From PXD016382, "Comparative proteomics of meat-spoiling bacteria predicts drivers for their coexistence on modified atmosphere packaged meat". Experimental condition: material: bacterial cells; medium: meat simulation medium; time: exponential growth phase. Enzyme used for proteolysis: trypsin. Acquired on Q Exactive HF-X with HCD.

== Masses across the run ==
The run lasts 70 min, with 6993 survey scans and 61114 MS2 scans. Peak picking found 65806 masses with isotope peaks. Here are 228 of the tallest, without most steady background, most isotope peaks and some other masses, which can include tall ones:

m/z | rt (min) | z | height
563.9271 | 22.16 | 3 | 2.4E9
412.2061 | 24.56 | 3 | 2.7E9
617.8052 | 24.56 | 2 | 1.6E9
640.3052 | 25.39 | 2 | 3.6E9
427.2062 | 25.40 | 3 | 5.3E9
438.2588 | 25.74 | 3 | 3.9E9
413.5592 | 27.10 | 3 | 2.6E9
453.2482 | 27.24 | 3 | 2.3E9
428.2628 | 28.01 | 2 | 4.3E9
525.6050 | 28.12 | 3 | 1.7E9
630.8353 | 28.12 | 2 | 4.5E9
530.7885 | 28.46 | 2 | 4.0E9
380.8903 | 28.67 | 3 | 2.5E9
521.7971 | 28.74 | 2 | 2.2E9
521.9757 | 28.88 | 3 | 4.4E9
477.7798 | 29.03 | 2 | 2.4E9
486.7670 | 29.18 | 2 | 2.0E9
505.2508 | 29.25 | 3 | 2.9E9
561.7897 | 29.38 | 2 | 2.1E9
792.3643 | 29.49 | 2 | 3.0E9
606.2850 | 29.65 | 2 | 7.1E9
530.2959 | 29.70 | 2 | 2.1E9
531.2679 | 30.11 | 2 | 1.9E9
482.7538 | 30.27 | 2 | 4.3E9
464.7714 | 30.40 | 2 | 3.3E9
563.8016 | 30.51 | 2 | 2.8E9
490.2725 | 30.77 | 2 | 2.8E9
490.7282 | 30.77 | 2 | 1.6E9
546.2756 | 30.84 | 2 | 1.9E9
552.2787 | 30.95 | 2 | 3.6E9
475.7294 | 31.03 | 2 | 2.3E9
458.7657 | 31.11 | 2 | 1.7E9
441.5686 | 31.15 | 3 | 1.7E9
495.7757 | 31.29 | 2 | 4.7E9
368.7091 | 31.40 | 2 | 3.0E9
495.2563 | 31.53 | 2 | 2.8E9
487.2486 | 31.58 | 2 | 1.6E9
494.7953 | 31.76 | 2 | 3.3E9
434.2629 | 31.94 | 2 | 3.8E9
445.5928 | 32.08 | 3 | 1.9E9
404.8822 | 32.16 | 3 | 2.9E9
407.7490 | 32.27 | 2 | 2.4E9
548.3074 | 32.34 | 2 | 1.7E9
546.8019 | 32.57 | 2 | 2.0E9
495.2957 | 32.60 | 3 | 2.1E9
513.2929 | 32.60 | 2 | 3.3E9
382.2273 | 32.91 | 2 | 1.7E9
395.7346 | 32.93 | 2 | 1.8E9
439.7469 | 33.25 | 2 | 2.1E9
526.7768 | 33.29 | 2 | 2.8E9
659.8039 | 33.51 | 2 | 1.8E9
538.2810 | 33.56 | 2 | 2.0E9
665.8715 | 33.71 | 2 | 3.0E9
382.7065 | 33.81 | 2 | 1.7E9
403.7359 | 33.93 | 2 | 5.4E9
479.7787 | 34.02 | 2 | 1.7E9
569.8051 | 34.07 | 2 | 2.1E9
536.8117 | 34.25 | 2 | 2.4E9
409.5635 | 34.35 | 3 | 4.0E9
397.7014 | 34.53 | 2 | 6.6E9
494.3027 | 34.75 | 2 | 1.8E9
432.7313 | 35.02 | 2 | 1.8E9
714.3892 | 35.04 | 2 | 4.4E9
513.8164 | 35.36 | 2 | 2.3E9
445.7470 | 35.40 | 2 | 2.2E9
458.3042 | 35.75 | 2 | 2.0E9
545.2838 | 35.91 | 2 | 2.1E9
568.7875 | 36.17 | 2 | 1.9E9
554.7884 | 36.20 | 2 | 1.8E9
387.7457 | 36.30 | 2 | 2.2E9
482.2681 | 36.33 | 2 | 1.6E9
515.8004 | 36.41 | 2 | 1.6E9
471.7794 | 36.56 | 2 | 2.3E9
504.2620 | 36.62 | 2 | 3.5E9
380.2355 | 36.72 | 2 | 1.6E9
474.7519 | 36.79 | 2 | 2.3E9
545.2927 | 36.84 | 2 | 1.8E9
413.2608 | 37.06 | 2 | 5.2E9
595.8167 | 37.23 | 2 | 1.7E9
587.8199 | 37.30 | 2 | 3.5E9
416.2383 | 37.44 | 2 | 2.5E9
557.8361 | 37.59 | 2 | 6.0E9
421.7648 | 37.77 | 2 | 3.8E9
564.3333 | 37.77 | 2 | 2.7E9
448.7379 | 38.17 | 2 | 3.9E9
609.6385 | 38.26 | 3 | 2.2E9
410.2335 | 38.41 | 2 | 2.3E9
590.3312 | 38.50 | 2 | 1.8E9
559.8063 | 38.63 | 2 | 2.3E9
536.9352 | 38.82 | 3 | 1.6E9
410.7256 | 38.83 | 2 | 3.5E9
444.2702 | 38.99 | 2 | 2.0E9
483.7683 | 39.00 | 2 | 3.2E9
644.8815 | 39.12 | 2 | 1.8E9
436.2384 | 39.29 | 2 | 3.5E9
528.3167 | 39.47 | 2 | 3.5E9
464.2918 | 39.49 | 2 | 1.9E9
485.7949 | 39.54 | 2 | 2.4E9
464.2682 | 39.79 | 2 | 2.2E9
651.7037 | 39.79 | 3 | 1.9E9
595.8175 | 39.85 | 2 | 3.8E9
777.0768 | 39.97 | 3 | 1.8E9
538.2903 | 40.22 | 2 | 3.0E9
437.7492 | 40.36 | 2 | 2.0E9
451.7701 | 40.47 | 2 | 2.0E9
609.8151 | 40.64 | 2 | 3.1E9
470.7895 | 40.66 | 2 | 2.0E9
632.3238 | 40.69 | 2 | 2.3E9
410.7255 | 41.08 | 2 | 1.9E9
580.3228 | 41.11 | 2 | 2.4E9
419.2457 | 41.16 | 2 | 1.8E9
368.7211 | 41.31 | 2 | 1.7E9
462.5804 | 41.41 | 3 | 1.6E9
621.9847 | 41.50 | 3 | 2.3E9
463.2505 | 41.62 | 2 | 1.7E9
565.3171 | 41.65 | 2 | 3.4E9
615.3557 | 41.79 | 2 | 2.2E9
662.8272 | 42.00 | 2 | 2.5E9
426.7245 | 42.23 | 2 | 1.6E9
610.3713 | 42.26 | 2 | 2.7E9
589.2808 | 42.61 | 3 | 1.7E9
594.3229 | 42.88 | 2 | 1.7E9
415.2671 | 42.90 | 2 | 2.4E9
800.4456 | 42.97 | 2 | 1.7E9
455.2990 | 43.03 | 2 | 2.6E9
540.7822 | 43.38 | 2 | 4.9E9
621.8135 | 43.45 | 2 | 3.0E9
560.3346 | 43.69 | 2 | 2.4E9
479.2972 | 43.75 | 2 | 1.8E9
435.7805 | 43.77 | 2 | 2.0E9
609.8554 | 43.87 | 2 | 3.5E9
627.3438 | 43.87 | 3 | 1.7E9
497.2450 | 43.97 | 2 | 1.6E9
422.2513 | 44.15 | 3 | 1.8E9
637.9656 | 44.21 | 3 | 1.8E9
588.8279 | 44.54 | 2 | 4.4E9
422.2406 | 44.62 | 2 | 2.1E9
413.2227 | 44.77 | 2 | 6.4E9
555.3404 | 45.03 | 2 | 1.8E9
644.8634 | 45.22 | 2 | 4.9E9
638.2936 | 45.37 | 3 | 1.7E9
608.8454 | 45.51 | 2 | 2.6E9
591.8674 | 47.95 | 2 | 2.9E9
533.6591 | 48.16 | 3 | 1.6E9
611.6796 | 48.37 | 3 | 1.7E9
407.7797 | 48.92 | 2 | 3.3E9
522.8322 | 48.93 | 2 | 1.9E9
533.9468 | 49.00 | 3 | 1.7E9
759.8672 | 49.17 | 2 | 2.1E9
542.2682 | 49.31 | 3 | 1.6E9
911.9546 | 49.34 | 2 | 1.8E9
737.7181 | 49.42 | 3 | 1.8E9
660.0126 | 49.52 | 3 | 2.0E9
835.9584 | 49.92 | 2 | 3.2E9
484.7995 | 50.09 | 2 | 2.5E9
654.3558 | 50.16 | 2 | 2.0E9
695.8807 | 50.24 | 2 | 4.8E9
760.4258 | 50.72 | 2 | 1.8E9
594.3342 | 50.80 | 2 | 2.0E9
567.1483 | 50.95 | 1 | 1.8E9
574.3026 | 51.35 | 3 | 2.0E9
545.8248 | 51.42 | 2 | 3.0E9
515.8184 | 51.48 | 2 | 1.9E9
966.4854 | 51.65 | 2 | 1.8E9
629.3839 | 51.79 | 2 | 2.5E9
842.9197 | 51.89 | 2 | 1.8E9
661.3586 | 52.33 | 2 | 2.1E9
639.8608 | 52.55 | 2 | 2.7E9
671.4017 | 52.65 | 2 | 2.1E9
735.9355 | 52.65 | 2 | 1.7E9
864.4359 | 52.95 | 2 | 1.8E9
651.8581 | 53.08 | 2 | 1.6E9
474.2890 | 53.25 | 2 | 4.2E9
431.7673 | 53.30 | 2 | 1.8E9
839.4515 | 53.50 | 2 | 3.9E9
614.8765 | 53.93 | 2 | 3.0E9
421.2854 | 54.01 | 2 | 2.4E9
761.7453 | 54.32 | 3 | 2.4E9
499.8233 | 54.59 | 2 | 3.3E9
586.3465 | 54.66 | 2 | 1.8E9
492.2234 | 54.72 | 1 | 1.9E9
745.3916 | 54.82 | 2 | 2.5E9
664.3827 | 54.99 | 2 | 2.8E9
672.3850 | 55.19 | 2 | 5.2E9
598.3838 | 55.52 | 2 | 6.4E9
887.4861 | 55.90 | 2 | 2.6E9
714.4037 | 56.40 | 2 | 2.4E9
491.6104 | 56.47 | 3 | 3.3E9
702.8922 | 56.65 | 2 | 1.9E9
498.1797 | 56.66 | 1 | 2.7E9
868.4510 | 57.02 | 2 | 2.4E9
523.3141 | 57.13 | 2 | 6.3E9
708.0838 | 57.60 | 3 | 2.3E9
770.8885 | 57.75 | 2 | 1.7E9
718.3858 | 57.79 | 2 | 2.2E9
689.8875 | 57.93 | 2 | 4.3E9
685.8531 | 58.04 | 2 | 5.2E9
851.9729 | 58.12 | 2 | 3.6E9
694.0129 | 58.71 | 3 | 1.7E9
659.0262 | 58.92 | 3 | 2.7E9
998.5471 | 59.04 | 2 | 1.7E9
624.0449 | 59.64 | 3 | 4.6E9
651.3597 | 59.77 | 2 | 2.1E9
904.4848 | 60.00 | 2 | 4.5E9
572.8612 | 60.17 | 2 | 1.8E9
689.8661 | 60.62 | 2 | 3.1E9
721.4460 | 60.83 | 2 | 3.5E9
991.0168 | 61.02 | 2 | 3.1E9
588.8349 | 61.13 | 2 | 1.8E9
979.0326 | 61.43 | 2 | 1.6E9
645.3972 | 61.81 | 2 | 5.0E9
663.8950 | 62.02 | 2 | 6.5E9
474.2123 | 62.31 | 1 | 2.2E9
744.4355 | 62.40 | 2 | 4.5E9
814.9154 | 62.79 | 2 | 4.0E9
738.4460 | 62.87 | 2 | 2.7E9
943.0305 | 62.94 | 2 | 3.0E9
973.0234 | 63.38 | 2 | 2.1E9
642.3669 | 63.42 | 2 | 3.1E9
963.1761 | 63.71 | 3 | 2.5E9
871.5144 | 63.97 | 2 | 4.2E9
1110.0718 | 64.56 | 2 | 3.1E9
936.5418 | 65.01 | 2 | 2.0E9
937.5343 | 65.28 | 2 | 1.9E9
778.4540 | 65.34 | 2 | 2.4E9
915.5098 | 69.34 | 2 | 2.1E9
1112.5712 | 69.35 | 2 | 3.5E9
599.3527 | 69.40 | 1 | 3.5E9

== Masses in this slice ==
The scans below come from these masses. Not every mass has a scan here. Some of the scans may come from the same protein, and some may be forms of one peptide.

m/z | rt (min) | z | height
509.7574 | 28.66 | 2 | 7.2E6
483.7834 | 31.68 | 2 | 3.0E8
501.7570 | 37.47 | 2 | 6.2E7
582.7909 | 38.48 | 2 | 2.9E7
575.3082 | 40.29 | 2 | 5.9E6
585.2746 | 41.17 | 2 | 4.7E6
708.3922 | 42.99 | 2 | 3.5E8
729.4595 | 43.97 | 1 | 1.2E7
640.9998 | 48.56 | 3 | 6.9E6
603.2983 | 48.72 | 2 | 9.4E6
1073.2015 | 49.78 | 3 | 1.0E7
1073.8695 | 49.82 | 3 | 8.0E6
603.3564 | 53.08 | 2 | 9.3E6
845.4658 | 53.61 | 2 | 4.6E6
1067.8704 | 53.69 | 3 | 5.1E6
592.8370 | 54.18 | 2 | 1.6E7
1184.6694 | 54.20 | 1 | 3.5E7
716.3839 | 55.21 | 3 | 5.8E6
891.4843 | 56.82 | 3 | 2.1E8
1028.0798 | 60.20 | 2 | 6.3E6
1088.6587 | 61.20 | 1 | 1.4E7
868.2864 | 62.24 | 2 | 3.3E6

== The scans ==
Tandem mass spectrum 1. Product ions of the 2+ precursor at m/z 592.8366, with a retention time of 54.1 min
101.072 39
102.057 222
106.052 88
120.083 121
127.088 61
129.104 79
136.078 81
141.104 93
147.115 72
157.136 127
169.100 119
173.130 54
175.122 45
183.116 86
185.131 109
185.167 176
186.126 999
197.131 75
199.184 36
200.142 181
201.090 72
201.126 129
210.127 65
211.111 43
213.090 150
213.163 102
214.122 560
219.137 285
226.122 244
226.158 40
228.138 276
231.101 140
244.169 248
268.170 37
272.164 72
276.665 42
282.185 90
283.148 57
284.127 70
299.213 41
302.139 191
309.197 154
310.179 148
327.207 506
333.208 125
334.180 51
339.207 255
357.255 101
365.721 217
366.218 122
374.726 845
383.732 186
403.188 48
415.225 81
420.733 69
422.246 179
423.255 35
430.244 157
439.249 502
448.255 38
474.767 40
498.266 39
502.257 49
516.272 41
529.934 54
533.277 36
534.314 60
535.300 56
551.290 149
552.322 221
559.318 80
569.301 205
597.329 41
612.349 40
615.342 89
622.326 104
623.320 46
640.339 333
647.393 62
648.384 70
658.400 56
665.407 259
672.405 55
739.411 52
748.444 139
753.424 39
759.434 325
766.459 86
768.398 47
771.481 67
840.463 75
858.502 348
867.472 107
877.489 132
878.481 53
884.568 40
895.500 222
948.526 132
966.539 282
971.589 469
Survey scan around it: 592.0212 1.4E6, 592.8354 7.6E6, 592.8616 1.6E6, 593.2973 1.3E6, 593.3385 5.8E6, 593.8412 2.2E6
Fragment matches:
101.072,a1
102.057,immonium E
106.052,y1
200.142,a2
201.126,y2-18
210.127,b2-18
211.111,b2-17
219.137,y2
228.138,b2
272.164,y3-18
284.127,TEA-18 internal
299.213,a3
302.139,TEA internal
309.197,b3-18
310.179,b3-17
327.207,b3
339.207,PQL internal
415.225,LTEA internal
502.257,y5-18
534.314,b5-18
535.300,b5-17
552.322,b5
569.301,PQLTE internal
615.342,y6-18
640.339,PQLTEA internal
647.393,b6-18
648.384,b6-17
665.407,b6
748.444,b7-18
766.459,b7
840.463,y8-18
877.489,b8-18
878.481,b8-17
895.500,b8
948.526,b9-18
966.539,b9
Match: QVVPQLTEALS, 99%
From: Probable manganese-dependent inorganic pyrophosphatase (ppaC, A0A7Z8CX59)
Likely also present: NVLVSLSDLPK (2+, m/z 592.86): y1 147.115, b2 214.122, y2 244.169, y3 357.255, y5 559.318, y6 672.405, y7 759.434, y8 858.502, y9 971.589

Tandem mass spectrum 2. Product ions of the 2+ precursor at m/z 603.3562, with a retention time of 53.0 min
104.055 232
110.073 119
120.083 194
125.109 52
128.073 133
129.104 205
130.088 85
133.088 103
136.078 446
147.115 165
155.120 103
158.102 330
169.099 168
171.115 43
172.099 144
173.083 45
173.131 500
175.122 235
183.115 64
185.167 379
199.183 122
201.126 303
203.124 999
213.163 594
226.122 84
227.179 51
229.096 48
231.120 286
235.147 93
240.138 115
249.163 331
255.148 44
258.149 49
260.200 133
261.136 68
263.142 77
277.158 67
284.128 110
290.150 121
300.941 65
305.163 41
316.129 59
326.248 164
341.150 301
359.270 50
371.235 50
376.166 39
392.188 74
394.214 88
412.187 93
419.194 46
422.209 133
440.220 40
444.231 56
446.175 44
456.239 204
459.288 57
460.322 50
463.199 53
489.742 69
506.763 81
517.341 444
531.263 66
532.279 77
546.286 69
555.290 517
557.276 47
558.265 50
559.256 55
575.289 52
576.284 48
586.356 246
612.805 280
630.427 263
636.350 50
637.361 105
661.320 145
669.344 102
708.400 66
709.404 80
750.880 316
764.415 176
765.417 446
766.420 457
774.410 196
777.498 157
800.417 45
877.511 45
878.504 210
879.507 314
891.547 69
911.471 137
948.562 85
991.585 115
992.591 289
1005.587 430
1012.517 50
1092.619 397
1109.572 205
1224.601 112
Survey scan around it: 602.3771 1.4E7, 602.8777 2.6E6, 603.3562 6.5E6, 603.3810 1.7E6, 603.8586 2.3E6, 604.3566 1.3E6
Fragment matches:
120.083,immonium F
129.104,y1-18
130.088,y1-17
147.115,y1
173.131,a2
183.115,b2-18
201.126,b2
229.096,GGN internal
240.138,b3-18
258.149,b3
260.200,y2
316.129,SGGN internal
359.270,y3
371.235,IGTV internal
376.166,GGNF internal
412.187,b5-17
460.322,y4
517.341,y5
559.256,b6-17
576.284,b6
630.427,y6
777.498,y7
891.547,y8
948.562,y9
1005.587,y10
1092.619,y11
Match: LSGGNFIGTVLK, 99%
From: Pentapeptide repeat-containing protein (CKN69_01145, A0A7Z8D0U5)

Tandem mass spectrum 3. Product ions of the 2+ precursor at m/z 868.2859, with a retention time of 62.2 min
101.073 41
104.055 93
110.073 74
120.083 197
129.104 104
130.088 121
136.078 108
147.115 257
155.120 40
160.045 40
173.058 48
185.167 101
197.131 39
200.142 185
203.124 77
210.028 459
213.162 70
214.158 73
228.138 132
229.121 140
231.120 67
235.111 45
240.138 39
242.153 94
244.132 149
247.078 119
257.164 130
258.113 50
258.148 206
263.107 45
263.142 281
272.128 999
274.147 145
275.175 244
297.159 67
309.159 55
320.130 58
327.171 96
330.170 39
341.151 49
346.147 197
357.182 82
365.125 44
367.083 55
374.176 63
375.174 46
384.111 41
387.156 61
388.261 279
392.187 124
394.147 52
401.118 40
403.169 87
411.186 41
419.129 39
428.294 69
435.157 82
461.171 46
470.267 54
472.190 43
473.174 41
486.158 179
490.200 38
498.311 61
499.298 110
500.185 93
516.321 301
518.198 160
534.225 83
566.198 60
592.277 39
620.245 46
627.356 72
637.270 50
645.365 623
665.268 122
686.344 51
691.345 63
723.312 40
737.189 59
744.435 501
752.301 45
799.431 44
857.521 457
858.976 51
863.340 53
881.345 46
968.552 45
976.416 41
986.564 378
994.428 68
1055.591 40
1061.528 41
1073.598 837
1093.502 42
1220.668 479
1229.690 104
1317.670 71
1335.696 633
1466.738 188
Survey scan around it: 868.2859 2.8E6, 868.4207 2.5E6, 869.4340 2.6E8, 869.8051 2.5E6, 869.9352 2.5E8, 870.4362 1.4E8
Fragment matches: -
Match: no peptide assigned

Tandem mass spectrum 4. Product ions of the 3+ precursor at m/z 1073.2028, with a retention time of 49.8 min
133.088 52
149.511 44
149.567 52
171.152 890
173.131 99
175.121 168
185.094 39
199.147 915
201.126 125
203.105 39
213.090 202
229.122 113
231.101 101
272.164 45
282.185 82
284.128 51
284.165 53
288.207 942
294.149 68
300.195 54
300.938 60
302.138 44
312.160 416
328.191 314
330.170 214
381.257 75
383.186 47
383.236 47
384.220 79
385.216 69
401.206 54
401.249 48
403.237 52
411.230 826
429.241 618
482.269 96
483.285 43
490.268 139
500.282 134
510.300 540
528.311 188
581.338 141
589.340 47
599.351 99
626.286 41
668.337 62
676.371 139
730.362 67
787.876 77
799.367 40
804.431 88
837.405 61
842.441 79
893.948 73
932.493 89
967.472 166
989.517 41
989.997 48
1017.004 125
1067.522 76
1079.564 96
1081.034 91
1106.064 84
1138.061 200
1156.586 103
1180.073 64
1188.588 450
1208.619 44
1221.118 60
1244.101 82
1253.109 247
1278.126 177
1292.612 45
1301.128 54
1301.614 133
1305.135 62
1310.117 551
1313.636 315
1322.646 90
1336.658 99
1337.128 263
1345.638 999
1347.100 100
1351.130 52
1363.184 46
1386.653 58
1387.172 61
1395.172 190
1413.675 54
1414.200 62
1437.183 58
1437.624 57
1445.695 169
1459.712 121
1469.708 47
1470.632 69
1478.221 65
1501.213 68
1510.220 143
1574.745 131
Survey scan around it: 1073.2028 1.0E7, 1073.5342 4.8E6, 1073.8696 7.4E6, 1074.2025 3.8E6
Fragment matches:
171.152,a2
173.131,TV-28 internal
175.121,y1
199.147,b2
201.126,TV internal
203.105,ET-28 internal
213.090,ET-18 internal
229.122,VE internal
231.101,ET internal
272.164,TVA internal
284.128,VSD-18 internal
288.207,y2
300.195,a3
302.138,VSD internal
328.191,b3
330.170,y6-17(2+)
401.206,ETVA internal
403.237,y3
411.230,b4-18
429.241,b4
490.268,y4
510.300,b5-18
528.311,b5
581.338,b6-18
589.340,y5
599.351,b6
676.371,y6
730.362,y12(2+)
787.876,y13(2+)
804.431,y7
837.405,y14(2+)
842.441,b8
893.948,y15(2+)
932.493,y8
967.472,y16(2+)
1017.004,y17(2+)
1067.522,precursor-17(3+)
1079.564,y9
1081.034,y18(2+)
1106.064,y19-64(2+)
1138.061,y19(2+)
1156.586,y20-64(2+)
1180.073,y20-17(2+)
1188.588,y20(2+)
1208.619,y10
1244.101,y21-18(2+)
1253.109,y21(2+)
1278.126,y22-64(2+)
1301.128,y22-18(2+)
1301.614,y22-17(2+)
1310.117,y22(2+)
1322.646,y11
1336.658,y23-18(2+)
1337.128,y23-17(2+)
1345.638,y23(2+)
1363.184,y24-64(2+)
1386.653,y24-17(2+)
1395.172,y24(2+)
1413.675,b13-18
1437.183,y25-17(2+)
1445.695,y25(2+)
1459.712,y12
1478.221,y26-64(2+)
1501.213,y26-18(2+)
1510.220,y26(2+)
1574.745,y13
Match: VVETVANETNQVM[Oxidation]LVDHNEFQQSVSDIR, 99%
From: Probable manganese-dependent inorganic pyrophosphatase (ppaC, A0A7Z8CX59)

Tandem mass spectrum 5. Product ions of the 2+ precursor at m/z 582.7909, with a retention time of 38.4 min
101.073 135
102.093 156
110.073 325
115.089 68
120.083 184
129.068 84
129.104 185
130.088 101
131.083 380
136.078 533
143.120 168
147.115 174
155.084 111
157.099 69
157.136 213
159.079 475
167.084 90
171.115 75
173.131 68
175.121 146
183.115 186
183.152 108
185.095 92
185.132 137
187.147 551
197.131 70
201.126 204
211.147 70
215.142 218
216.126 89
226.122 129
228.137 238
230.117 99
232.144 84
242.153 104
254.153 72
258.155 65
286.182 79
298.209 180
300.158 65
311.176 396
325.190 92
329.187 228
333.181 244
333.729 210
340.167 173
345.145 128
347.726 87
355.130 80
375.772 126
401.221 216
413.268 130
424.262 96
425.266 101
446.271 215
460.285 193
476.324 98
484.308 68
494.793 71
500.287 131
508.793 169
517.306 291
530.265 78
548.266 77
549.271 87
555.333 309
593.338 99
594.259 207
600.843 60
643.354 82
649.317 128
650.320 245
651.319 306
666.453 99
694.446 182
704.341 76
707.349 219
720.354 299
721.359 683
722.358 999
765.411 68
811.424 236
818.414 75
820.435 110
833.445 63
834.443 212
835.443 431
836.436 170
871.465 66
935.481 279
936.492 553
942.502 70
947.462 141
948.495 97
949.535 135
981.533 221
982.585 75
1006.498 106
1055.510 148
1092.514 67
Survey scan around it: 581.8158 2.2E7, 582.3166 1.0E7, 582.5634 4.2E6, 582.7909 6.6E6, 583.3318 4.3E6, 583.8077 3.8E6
Fragment matches:
129.104,y1-18
130.088,y1-17
131.083,a2
147.115,y1
159.079,b2
201.126,y2-17
230.117,b3
333.181,y3
345.145,b4
530.265,y10-18(2+)
594.259,y5
643.354,y6-64
707.349,y6
820.435,y7
871.465,y8-64
942.502,y9-64
1006.498,y9
Match: SAADLLNM[Oxidation]DAK, 90%
From: Probable manganese-dependent inorganic pyrophosphatase (ppaC, A0A7Z8CX59)
Likely also present: GAVTIATNMAGR (2+, m/z 581.31): b2 129.068, y1 175.121, b3 228.137, y2 232.144, b4 329.187, y5 548.266, y6 649.317, y7 720.354, y8 833.445

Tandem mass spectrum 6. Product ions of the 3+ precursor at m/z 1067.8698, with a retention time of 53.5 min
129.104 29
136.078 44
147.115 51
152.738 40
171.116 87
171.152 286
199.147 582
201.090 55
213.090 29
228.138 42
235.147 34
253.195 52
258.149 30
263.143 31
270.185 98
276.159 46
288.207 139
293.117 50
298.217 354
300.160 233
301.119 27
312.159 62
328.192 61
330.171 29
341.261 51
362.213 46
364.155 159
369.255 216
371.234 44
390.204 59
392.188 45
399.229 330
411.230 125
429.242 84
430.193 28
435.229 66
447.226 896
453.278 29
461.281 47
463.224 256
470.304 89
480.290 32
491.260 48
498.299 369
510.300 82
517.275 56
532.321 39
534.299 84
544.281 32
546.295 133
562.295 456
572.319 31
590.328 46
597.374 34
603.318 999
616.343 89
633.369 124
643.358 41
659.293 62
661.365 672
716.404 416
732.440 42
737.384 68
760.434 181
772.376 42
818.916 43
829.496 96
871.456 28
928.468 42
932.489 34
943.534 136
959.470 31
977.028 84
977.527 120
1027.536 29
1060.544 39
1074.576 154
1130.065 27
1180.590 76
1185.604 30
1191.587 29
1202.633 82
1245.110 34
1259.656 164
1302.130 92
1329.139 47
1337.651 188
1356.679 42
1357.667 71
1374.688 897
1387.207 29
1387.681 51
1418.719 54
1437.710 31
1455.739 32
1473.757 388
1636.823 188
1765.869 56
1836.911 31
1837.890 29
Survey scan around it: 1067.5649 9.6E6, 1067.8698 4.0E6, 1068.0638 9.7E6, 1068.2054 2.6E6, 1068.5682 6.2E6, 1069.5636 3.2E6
Relative to scan 4, this peptide measures about 16.00 Da lighter. Recurring here: that scan's b2, b3, b4, y2 and y8. Shifted by that mass, divided by the ion's charge: that scan's y16(2+) to 959.470, y19(2+) to 1130.065, y20(2+) to 1180.590, y21(2+) to 1245.110, y22(2+) to 1302.130.
Fragment matches:
171.152,a2
199.147,b2
288.207,y2
328.192,b3
411.230,b4-18
429.242,b4
510.300,b5-18
932.489,y8
959.470,y16(2+)
1130.065,y19(2+)
1180.590,y20(2+)
1191.587,y10-17
1245.110,y21(2+)
1302.130,y22(2+)
1329.139,y23-17(2+)
1337.651,y23(2+)
1356.679,b24(2+)
1437.710,y25(2+)
Match: VVETVANETNQVMLVDHNEFQQSVSDIR, 90%
From: Probable manganese-dependent inorganic pyrophosphatase (ppaC, A0A7Z8CX59)
Likely also present: VVVAEYVNGQMNIIGVGNEK (2+, m/z 1067.07): y1 147.115, y2 276.159, b3 298.217, b4 369.255, y3 390.204, y4 447.226, b5 498.299, y5 546.295, y6 603.318, b6 661.365, y7 716.404, b7 760.434, y8 829.496, y9 943.534, y10 1074.576, y11 1202.633, y12 1259.656

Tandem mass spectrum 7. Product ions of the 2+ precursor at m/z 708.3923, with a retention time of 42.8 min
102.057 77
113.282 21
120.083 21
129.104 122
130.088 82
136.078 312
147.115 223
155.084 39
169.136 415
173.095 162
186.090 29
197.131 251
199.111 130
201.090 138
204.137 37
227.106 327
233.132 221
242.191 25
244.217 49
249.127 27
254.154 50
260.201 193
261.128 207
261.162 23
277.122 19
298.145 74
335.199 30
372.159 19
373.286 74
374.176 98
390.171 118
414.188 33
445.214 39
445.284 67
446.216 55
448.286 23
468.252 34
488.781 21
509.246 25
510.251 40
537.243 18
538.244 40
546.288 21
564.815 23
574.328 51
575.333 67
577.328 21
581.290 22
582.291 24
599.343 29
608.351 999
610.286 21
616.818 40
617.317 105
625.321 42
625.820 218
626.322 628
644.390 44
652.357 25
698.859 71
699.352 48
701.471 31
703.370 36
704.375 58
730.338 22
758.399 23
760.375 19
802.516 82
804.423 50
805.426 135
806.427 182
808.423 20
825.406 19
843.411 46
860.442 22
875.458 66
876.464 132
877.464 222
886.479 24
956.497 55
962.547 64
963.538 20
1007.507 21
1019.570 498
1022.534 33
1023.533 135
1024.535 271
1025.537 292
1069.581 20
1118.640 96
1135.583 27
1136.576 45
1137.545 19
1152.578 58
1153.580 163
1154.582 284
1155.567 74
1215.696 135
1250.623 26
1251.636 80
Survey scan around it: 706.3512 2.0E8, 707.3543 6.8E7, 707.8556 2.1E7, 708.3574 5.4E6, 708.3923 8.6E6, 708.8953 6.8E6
Fragment matches:
102.057,immonium E
129.104,y1-18
130.088,y1-17
147.115,y1
173.095,a2
201.090,b2
242.191,y2-18
254.154,PVG internal
260.201,y2
298.145,b3
373.286,y3
414.188,PVGC[Carbamidomethyl] internal
599.343,y11-18(2+)
608.351,y11(2+)
701.471,y6
802.516,y7
962.547,y8
1019.570,y9
1118.640,y10
1215.696,y11
Match: AEPVGC[Carbamidomethyl]TNTIILK, 99%
From: Probable manganese-dependent inorganic pyrophosphatase (ppaC, A0A7Z8CX59)

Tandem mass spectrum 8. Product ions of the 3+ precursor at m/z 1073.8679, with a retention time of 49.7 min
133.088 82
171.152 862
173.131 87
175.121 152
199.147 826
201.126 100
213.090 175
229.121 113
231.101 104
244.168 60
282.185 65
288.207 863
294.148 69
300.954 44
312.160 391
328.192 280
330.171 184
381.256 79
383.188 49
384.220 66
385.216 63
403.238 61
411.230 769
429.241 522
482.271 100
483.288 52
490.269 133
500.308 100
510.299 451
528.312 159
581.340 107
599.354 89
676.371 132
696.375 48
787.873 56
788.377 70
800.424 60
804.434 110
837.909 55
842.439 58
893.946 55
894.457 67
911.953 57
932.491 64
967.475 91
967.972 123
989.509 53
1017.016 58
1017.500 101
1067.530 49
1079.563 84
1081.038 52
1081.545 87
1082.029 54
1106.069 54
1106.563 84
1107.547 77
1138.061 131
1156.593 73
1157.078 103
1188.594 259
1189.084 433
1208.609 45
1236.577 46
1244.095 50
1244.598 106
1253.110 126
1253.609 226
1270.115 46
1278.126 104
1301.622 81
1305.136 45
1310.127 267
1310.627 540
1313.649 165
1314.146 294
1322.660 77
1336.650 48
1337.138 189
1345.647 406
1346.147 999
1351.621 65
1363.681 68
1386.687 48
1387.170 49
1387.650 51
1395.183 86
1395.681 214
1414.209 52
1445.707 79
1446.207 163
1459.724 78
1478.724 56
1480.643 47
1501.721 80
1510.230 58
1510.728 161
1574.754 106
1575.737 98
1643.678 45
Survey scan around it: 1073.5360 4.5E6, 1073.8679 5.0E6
Fragment matches:
171.152,a2
173.131,TV-28 internal
175.121,y1
199.147,b2
201.126,TV internal
213.090,ET-18 internal
229.121,VE internal
231.101,ET internal
288.207,y2
312.160,VET-18 internal
328.192,b3
330.171,VET internal
403.238,y3
411.230,b4-18
429.241,b4
490.269,y4
510.299,b5-18
528.312,b5
581.340,b6-18
599.354,b6
676.371,y6
787.873,y13(2+)
788.377,y13(2+) iso1
804.434,y7
842.439,b8
893.946,y15(2+)
932.491,y8
967.475,y16(2+)
967.972,y16(2+) iso1
1017.016,y17(2+)
1067.530,precursor-17(3+)
1079.563,y9
1081.038,y18(2+)
1081.545,y18(2+) iso1
1138.061,y19(2+)
1188.594,y20(2+)
1208.609,y10
1244.095,y21-18(2+)
1244.598,y21-17(2+)
1253.110,y21(2+)
1253.609,y21(2+) iso1
1278.126,y22-64(2+)
1301.622,y22-17(2+)
1310.127,y22(2+)
1310.627,y22(2+) iso1
1313.649,y23-64(2+)
1314.146,y23-64(2+) iso1
1322.660,y11
1336.650,y23-18(2+)
1337.138,y23-17(2+)
1345.647,y23(2+)
1346.147,y23(2+) iso1
1395.183,y24(2+)
1395.681,y24(2+) iso1
1445.707,y25(2+)
1446.207,y25(2+) iso1
1459.724,y12
1501.721,y26-17(2+)
1510.230,y26(2+)
1510.728,y26(2+) iso1
1574.754,y13
Match: VVETVANETNQVM[Oxidation]LVDHNEFQQSVSDIR isolated at M+2, 98%
From: Probable manganese-dependent inorganic pyrophosphatase (ppaC, A0A7Z8CX59)

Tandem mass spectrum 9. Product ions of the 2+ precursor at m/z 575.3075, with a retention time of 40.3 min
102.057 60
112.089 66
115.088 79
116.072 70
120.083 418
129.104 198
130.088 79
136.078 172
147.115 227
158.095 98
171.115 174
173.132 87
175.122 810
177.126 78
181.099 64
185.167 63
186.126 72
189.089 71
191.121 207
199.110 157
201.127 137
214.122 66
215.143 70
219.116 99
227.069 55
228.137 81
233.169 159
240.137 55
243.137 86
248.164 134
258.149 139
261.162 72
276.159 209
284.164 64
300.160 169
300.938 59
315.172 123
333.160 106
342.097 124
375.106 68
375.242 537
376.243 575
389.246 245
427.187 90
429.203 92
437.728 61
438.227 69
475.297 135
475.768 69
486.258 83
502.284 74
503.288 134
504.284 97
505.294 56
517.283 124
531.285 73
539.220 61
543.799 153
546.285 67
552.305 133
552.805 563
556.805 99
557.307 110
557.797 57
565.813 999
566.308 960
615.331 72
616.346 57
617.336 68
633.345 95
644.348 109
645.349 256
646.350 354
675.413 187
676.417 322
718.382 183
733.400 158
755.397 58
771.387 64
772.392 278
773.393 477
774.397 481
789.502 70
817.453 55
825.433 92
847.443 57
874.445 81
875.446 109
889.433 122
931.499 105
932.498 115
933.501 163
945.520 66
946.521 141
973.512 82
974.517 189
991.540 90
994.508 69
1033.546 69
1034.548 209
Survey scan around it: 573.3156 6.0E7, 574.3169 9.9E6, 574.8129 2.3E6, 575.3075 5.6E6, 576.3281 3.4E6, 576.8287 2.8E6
Fragment matches:
102.057,immonium E
120.083,immonium F
129.104,y1-18
130.088,y1-17
147.115,y1
191.121,a2
219.116,b2
261.162,y2
333.160,b3
617.336,y5
718.382,y6
817.453,y7
931.499,y8
932.498,y8 iso1
Match: AFNVTLENNK, 90%
From: Probable manganese-dependent inorganic pyrophosphatase (ppaC, A0A7Z8CX59)

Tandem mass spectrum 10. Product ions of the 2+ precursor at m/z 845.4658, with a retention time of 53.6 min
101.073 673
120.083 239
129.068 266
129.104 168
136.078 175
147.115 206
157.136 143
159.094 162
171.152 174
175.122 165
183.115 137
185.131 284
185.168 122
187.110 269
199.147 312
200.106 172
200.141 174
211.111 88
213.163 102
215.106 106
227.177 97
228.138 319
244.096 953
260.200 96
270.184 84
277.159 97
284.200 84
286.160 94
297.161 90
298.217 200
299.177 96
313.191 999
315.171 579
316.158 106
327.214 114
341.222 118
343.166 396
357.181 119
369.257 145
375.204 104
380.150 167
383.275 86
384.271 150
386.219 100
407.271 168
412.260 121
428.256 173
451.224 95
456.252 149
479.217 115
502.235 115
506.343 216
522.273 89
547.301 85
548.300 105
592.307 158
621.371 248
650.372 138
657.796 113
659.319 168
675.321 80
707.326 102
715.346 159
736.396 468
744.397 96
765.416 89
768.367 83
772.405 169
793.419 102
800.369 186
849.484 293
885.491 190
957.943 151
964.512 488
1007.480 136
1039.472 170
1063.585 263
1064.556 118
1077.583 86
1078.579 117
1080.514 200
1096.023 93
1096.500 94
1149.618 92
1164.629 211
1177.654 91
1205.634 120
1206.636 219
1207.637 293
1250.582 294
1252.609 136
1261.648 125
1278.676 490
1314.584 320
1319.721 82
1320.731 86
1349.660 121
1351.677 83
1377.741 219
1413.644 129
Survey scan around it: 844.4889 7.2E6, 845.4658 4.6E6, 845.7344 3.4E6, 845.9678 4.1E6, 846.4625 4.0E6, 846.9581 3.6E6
Fragment matches:
101.073,immonium Q
120.083,immonium F
129.104,y1-18
147.115,y1
157.136,a2
185.131,b2
260.200,y2
297.161,VNT-18 internal
299.177,AQV internal
313.191,b3
315.171,VNT internal
407.271,y3
412.260,b4
506.343,y4
621.371,y5
736.396,y6
744.397,y13-18(2+)
849.484,y7
964.512,y8
1063.585,y9
1164.629,y10
1261.648,y11-17
1278.676,y11
1377.741,y12
Match: IAQVNTVDIN[Deamidated]DVFIK, 99%
From: Probable manganese-dependent inorganic pyrophosphatase (ppaC, A0A7Z8CX59)

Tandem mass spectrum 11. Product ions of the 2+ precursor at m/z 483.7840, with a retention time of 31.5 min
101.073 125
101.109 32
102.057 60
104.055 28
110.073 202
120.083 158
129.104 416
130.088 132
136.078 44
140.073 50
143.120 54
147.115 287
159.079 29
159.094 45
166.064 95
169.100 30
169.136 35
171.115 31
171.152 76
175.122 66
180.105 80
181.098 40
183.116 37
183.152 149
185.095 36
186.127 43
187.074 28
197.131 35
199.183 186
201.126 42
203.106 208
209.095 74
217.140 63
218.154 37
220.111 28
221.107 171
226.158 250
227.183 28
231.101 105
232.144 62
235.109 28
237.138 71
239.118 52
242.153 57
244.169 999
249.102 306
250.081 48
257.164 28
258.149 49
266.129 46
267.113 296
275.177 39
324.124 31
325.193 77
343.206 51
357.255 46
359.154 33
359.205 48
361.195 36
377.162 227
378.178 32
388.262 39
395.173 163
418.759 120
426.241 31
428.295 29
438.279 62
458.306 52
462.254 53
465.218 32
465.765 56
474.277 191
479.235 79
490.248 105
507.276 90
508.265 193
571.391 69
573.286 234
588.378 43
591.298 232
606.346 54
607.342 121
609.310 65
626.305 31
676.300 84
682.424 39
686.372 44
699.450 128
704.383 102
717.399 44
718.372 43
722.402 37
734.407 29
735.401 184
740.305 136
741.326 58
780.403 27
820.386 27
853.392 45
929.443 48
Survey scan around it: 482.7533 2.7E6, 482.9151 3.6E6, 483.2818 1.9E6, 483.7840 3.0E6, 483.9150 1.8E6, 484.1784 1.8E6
Fragment matches:
101.073,immonium Q
101.109,immonium K
102.057,a1
110.073,immonium H
129.104,y1-18
130.088,y1-17
147.115,y1
226.158,y2-18
239.118,a2
242.153,QI internal
244.169,y2
249.102,b2-18
266.129,HQ internal
267.113,b2
357.255,y3
377.162,b3-18
395.173,b3
418.759,y7(2+)
458.306,y4
474.277,precursor-18(2+)
490.248,b4-18
571.391,y5
591.298,b5-18
609.310,b5
682.424,y6-17
699.450,y6
704.383,b6-18
Match: EHQITIPK isolated at M+1, 99%
From: Probable manganese-dependent inorganic pyrophosphatase (ppaC, A0A7Z8CX59)

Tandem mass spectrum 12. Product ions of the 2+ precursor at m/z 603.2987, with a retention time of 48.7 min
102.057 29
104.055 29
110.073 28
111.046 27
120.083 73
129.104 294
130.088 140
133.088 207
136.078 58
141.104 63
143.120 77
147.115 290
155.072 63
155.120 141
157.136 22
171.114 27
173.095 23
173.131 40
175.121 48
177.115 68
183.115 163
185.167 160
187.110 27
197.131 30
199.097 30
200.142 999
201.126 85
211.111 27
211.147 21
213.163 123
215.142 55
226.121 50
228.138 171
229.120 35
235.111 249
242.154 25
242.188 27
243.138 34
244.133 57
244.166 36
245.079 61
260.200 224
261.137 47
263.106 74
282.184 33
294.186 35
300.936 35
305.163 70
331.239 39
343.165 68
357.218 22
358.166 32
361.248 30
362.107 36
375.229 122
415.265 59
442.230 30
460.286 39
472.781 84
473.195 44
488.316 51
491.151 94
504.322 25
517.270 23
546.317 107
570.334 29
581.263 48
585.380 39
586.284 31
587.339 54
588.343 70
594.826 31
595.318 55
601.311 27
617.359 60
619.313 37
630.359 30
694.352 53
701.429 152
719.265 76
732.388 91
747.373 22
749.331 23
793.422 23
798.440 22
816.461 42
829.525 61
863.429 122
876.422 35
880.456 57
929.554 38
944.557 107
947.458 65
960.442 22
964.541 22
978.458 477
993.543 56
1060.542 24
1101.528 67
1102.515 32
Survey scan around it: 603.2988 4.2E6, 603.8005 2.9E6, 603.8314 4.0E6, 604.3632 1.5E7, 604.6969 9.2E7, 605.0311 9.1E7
Fragment matches:
102.057,immonium E
104.055,immonium M
129.104,y1-18
130.088,y1-17
147.115,y1
200.142,a2
211.111,b2-17
228.138,b2
242.188,y2-18
260.200,y2
343.165,b3
357.218,y3-18
358.166,DEI internal
362.107,DMD internal
375.229,y3
473.195,DEID internal
488.316,y4
491.151,DMDE internal
617.359,y5
732.388,y6
863.429,y7
960.442,y8-18
978.458,y8
Match: NIDMDEIDLK, 99%
From: Pentapeptide repeat-containing protein (CKN69_01145, A0A7Z8D0U5)

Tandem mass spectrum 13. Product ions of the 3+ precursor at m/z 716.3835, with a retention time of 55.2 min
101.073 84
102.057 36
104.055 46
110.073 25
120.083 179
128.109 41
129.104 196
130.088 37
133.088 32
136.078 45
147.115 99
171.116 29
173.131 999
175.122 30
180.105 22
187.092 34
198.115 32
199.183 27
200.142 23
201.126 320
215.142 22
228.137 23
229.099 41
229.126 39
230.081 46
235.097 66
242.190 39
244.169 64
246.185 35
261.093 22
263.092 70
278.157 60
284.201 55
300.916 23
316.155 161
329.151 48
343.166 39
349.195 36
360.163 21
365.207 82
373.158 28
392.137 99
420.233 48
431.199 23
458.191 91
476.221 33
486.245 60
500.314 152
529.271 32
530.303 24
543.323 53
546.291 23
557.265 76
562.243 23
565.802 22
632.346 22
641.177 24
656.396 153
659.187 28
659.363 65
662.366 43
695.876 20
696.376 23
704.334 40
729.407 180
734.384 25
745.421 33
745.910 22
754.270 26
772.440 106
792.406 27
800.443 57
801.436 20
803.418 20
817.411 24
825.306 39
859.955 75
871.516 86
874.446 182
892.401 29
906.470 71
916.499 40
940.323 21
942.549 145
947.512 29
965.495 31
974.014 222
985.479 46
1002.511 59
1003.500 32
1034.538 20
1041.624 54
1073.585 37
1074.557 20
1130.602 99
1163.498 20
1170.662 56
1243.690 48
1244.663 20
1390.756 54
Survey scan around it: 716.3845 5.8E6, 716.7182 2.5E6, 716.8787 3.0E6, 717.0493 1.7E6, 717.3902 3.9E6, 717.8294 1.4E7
Fragment matches:
101.073,immonium Q
102.057,immonium E
104.055,immonium M
120.083,immonium F
129.104,y1-18
130.088,y1-17
147.115,y1
173.131,a2
200.142,IN-28 internal
201.126,b2
228.137,IN internal
230.081,ND internal
242.190,IK internal
278.157,y2
316.155,b3
329.151,NDV internal
343.166,DIN internal
349.195,y3
420.233,y4
458.191,DIND internal
476.221,NDVF internal
565.802,y10(2+)
662.366,y6
734.384,b13-18(2+)
745.421,y13(2+)
859.955,y15(2+)
874.446,y8
916.499,y16(2+)
965.495,y17-17(2+)
974.014,y17(2+)
985.479,y9-17
1002.511,y9
1130.602,y10
1243.690,y11
1390.756,y12
Match: TVDINDVFIKQPDLEAAMK, 99%
From: Probable manganese-dependent inorganic pyrophosphatase (ppaC, A0A7Z8CX59)

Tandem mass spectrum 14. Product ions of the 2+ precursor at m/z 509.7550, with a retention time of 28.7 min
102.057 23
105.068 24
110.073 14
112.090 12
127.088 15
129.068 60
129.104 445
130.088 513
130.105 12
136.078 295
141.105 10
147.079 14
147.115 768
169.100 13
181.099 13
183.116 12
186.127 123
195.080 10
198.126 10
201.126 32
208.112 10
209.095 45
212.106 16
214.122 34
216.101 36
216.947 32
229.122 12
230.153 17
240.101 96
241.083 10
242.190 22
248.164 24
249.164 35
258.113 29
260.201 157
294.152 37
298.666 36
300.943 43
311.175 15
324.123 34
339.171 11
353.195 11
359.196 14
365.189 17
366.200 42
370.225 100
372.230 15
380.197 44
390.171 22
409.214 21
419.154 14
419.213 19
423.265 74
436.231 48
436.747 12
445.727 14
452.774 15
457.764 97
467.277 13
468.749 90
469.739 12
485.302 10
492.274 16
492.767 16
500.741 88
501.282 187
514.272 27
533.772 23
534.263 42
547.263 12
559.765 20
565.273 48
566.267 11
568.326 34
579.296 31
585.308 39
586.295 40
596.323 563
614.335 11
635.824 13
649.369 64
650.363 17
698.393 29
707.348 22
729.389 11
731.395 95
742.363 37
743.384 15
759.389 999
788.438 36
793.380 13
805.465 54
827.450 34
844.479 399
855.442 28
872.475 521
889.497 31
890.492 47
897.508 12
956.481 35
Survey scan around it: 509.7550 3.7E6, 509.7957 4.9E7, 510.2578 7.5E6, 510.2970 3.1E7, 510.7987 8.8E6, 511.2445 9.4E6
Fragment matches:
102.057,immonium E
129.104,y1-18
130.088,y1-17
147.115,y1
198.126,a2
208.112,b2-18
209.095,b2-17
230.153,y2-64
294.152,y2
324.123,b3-17
365.189,y3
372.230,y4-64
436.231,y4
445.727,y8(2+)
547.263,y5-18
565.273,y5
707.348,b7-18
729.389,y7-64
793.380,y7
Match: QPDLEAAM[Oxidation]K, 85%; or anything else, 15%
From: Probable manganese-dependent inorganic pyrophosphatase (ppaC, A0A7Z8CX59)
Likely also present: NVRPEYIK (2+, m/z 509.79): b2 214.122, y2 260.201, b3 370.225, y3 423.265, b4 467.277, b5 596.323, y5 649.369, b6 759.389, y6 805.465, b7 872.475

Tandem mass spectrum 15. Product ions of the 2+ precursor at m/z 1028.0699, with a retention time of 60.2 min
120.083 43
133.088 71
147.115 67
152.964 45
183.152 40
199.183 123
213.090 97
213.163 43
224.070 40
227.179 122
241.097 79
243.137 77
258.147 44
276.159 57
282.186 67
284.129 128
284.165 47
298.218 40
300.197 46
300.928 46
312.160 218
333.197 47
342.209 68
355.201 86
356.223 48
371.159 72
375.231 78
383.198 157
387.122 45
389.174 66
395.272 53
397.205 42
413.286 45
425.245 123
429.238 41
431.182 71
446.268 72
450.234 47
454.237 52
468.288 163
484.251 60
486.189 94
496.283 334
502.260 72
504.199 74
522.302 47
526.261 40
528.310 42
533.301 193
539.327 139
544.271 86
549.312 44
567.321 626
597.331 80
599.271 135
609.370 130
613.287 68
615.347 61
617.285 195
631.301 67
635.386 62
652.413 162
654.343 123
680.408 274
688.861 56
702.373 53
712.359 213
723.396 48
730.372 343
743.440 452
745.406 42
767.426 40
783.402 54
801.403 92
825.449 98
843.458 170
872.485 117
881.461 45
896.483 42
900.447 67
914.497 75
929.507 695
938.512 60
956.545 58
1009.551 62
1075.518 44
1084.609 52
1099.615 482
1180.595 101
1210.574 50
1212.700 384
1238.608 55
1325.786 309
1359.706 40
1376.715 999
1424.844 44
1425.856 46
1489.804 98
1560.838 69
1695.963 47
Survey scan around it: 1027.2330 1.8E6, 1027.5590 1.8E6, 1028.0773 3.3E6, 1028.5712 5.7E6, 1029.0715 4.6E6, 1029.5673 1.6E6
Fragment matches:
147.115,y1
199.183,a2
227.179,b2
258.147,y2-18
276.159,y2
282.186,SVI-18 internal
284.129,GEP internal
298.218,ILA internal
300.197,SVI internal
342.209,b3
375.231,y3
383.198,VGEP internal
389.174,SDSV internal
429.238,b4
431.182,LDSD internal
446.268,y4
468.288,PISAV internal
526.261,b5-18
533.301,y5
544.271,b5
597.331,PISAVE internal
613.287,b6-18
631.301,b6
702.373,a7
712.359,b7-18
730.372,b7
743.440,y7
825.449,b8-18
843.458,b8
872.485,y8
929.507,y9
956.545,b9
1099.615,y11
1212.700,y12
1325.786,y13
1424.844,y14
1425.856,y14 iso1
Match: ILDSDSVILAVGEPISAVEK, 90%
From: Probable manganese-dependent inorganic pyrophosphatase (ppaC, A0A7Z8CX59)

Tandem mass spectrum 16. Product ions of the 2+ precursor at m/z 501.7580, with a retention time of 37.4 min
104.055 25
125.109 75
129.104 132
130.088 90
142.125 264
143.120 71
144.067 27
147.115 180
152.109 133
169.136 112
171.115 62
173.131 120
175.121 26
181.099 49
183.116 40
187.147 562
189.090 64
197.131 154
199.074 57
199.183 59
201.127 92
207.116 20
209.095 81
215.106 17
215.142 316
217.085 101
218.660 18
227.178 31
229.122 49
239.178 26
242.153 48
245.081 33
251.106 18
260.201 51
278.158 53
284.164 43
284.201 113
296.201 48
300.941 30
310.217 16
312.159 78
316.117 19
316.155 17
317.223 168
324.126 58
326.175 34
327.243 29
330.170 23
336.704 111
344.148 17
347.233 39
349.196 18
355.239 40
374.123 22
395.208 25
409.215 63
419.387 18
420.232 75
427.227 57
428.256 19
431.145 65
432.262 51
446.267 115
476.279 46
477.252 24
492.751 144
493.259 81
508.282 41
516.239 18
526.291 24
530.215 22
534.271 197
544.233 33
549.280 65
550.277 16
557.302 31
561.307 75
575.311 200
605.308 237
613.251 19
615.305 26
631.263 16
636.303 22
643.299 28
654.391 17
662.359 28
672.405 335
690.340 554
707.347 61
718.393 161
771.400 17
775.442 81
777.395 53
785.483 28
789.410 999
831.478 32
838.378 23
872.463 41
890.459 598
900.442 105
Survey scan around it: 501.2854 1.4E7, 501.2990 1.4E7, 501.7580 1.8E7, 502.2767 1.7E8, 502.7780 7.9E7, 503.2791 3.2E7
Relative to scan 14, the neutral mass is about 15.99 Da lighter. Shared peaks include scan 14's y1. Shifted by that mass: that scan's y2 to 278.158, y3 to 349.196, y4 to 420.232, y5 to 549.280, y7 to 777.395.
Fragment matches:
104.055,immonium M
129.104,y1-18
130.088,y1-17
147.115,y1
209.095,b2-17
278.158,y2
324.126,b3-17
349.196,y3
420.232,y4
492.751,precursor-18(2+)
549.280,y5
636.303,b6-18
662.359,y6
707.347,b7-18
777.395,y7
838.378,b8-18
Match: QPDLEAAMK, 90%
From: Probable manganese-dependent inorganic pyrophosphatase (ppaC, A0A7Z8CX59)
Likely also present: DTIPVETVK (2+, m/z 501.29): b2 217.085, b3 330.170, y3 347.233, b4 427.227, y4 476.279, b5 526.291, y6 672.405

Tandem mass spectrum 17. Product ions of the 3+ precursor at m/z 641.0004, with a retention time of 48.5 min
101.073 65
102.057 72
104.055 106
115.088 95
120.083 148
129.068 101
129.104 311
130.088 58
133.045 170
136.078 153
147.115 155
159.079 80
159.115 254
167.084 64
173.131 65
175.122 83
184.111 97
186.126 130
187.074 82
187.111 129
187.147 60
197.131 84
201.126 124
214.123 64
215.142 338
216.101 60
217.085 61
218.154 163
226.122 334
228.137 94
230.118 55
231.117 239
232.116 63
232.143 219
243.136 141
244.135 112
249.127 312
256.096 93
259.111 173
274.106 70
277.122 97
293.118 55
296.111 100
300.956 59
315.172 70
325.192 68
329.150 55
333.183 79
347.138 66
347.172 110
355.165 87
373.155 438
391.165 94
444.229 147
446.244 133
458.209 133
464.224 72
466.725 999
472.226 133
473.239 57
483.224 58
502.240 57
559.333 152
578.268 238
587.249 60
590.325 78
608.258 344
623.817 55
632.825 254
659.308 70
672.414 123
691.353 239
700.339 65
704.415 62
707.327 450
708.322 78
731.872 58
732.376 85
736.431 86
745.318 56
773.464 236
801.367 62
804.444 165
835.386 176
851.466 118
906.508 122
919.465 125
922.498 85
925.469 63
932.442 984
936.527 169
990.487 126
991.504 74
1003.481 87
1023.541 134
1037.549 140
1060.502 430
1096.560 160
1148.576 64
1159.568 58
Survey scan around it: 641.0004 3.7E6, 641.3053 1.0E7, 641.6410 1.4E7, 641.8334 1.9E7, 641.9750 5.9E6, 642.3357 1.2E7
Fragment matches:
101.073,a2
104.055,immonium M
129.068,b2
129.104,y1-18
130.088,y1-17
147.115,y1
201.126,y2-17
218.154,y2
230.118,b3
315.172,y3-18
333.183,y3
464.224,y4
578.268,y5
691.353,y6
731.872,y14(2+)
732.376,y14(2+) iso1
804.444,y7
919.465,y8
1148.576,y11
Match: AGTNLADKSAADLLNMDAK isolated at M+2, 90%
From: Probable manganese-dependent inorganic pyrophosphatase (ppaC, A0A7Z8CX59)

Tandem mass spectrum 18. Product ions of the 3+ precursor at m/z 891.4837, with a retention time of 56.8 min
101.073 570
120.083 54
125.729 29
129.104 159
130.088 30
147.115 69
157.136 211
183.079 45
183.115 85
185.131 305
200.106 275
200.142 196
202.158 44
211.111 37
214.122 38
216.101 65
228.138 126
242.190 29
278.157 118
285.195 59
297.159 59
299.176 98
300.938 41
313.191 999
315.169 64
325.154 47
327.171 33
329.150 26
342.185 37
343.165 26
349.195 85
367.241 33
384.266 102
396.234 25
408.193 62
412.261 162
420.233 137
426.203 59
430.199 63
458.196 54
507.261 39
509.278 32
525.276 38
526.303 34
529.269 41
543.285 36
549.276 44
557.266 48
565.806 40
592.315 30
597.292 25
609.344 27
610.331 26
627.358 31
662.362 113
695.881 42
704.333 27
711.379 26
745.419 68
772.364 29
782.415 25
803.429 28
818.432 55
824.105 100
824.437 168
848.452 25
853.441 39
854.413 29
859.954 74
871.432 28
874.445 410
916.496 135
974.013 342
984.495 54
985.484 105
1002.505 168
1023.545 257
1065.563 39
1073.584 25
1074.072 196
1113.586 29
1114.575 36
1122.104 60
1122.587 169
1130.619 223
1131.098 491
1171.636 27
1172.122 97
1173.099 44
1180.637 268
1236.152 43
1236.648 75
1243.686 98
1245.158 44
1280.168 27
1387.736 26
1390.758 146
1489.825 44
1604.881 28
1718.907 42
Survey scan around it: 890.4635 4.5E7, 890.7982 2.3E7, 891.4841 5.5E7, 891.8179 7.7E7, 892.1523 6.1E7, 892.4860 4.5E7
Relative to scan 13, this peptide measures about 525.30 Da heavier. Recurring here: scan 13's y9, y10(2+), y11, y12, y13(2+), y15(2+), y16(2+) and y17(2+).
Fragment matches:
101.073,immonium Q
120.083,immonium F
129.104,y1-18
130.088,y1-17
147.115,y1
157.136,a2
185.131,b2
200.106,AQ internal
200.142,QV-28 internal
214.122,VN internal
216.101,NT internal
228.138,QV internal
242.190,IK internal
278.157,y2
285.195,a3
297.159,VNT-18 internal
299.176,AQV internal
313.191,b3
315.169,VNT internal
329.150,NDV internal
342.185,QVN internal
343.165,DIN internal
349.195,y3
384.266,a4
412.261,b4
420.233,y4
430.199,NTVD internal
458.196,DIND internal
509.278,b5-17
526.303,b5
549.276,y5
565.806,y10(2+)
597.292,PDLEAA internal
609.344,b6-18
610.331,b6-17
627.358,b6
662.362,y6
695.881,y12(2+)
745.419,y13(2+)
859.954,y15(2+)
874.445,y8
916.496,y16(2+)
974.013,y17(2+)
984.495,y9-18
985.484,y9-17
1002.505,y9
1023.545,y18(2+)
1065.563,y19-17(2+)
1074.072,y19(2+)
1113.586,y10-17
1122.587,y20-17(2+)
1131.098,y20(2+)
1172.122,y21-17(2+)
1180.637,y21(2+)
1236.152,y22-17(2+)
1236.648,y22-17(2+) iso1
1243.686,y11
1280.168,y23(2+)
1390.758,y12
1489.825,y13
1718.907,y15
Match: IAQVNTVDINDVFIKQPDLEAAMK, 99%
From: Probable manganese-dependent inorganic pyrophosphatase (ppaC, A0A7Z8CX59)

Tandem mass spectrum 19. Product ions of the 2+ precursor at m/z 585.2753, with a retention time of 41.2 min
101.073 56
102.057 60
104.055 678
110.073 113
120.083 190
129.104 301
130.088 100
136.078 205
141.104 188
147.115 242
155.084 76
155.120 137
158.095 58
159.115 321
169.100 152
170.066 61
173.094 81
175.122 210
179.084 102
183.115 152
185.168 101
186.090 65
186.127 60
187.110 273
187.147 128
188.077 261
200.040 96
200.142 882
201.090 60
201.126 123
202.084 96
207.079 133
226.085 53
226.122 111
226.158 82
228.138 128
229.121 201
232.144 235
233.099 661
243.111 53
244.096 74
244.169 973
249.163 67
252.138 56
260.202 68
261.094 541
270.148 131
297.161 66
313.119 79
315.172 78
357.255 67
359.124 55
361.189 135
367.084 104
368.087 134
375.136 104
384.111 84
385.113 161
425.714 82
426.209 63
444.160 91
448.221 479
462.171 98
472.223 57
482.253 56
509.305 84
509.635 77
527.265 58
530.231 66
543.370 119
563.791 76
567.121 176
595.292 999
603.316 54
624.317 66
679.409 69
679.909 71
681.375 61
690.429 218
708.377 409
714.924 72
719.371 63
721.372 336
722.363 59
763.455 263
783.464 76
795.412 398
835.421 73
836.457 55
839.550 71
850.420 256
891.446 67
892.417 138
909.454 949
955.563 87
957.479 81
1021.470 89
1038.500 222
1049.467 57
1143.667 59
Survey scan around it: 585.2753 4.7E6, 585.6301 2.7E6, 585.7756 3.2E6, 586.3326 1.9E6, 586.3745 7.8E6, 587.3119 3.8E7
Fragment matches:
102.057,immonium E
104.055,immonium M
120.083,immonium F
158.095,y1-17
175.122,y1
232.144,y2
233.099,a2
261.094,b2
297.161,NSL-18 internal
315.172,NSL internal
361.189,y3
375.136,b3
444.160,b4-18
448.221,y4
462.171,b4
595.292,y5
708.377,y6
795.412,y7
891.446,y8-18
909.454,y8
1021.470,y9-17
1038.500,y9
Match: MENSLFSEGR, 99%
From: a variant or close relative of Pentapeptide repeat-containing protein (CKN69_01145, A0A7Z8D0U5)

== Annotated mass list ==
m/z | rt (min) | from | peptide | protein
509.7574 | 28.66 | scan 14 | QPDLEAAM[Oxidation]K | ppaC
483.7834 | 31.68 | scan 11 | EHQITIPK isolated at M+1 | ppaC
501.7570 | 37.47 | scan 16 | QPDLEAAMK | ppaC
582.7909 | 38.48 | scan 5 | SAADLLNM[Oxidation]DAK | ppaC
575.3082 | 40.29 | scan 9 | AFNVTLENNK | ppaC
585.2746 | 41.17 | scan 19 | MENSLFSEGR | a variant or close relative of Pentapeptide repeat-containing protein (A0A7Z8D0U5)
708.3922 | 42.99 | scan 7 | AEPVGC[Carbamidomethyl]TNTIILK | ppaC
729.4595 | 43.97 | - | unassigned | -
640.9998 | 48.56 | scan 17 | AGTNLADKSAADLLNMDAK isolated at M+2 | ppaC
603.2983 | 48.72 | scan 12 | NIDMDEIDLK | Pentapeptide repeat-containing protein (A0A7Z8D0U5)
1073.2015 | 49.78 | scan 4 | VVETVANETNQVM[Oxidation]LVDHNEFQQSVSDIR | ppaC
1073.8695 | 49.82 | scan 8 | VVETVANETNQVM[Oxidation]LVDHNEFQQSVSDIR isolated at M+2 | ppaC
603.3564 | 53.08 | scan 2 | LSGGNFIGTVLK | Pentapeptide repeat-containing protein (A0A7Z8D0U5)
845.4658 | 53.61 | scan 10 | IAQVNTVDIN[Deamidated]DVFIK | ppaC
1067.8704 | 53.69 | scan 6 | VVETVANETNQVMLVDHNEFQQSVSDIR | ppaC
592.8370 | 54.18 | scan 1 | QVVPQLTEALS | ppaC
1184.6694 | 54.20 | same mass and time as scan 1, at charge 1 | QVVPQLTEALS | ppaC
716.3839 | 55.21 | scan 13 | TVDINDVFIKQPDLEAAMK | ppaC
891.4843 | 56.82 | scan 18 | IAQVNTVDINDVFIKQPDLEAAMK | ppaC
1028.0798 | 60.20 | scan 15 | ILDSDSVILAVGEPISAVEK | ppaC
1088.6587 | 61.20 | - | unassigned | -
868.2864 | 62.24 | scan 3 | unassigned | -

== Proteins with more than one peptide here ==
- Scans 1, 4, 5, 6, 7, 8, 9, 10, 11, 13, 14, 15, 16, 17 and 18: 12 peptides of Probable manganese-dependent inorganic pyrophosphatase (ppaC, A0A7Z8CX59). These scans cover residues 60-87, 113-125, 129-136, 187-205, 216-239, 253-282 and 294-304 of its 304 residues.
- Scans 2, 12 and 19: 3 peptides of Pentapeptide repeat-containing protein (CKN69_01145, A0A7Z8D0U5) or of its close relatives.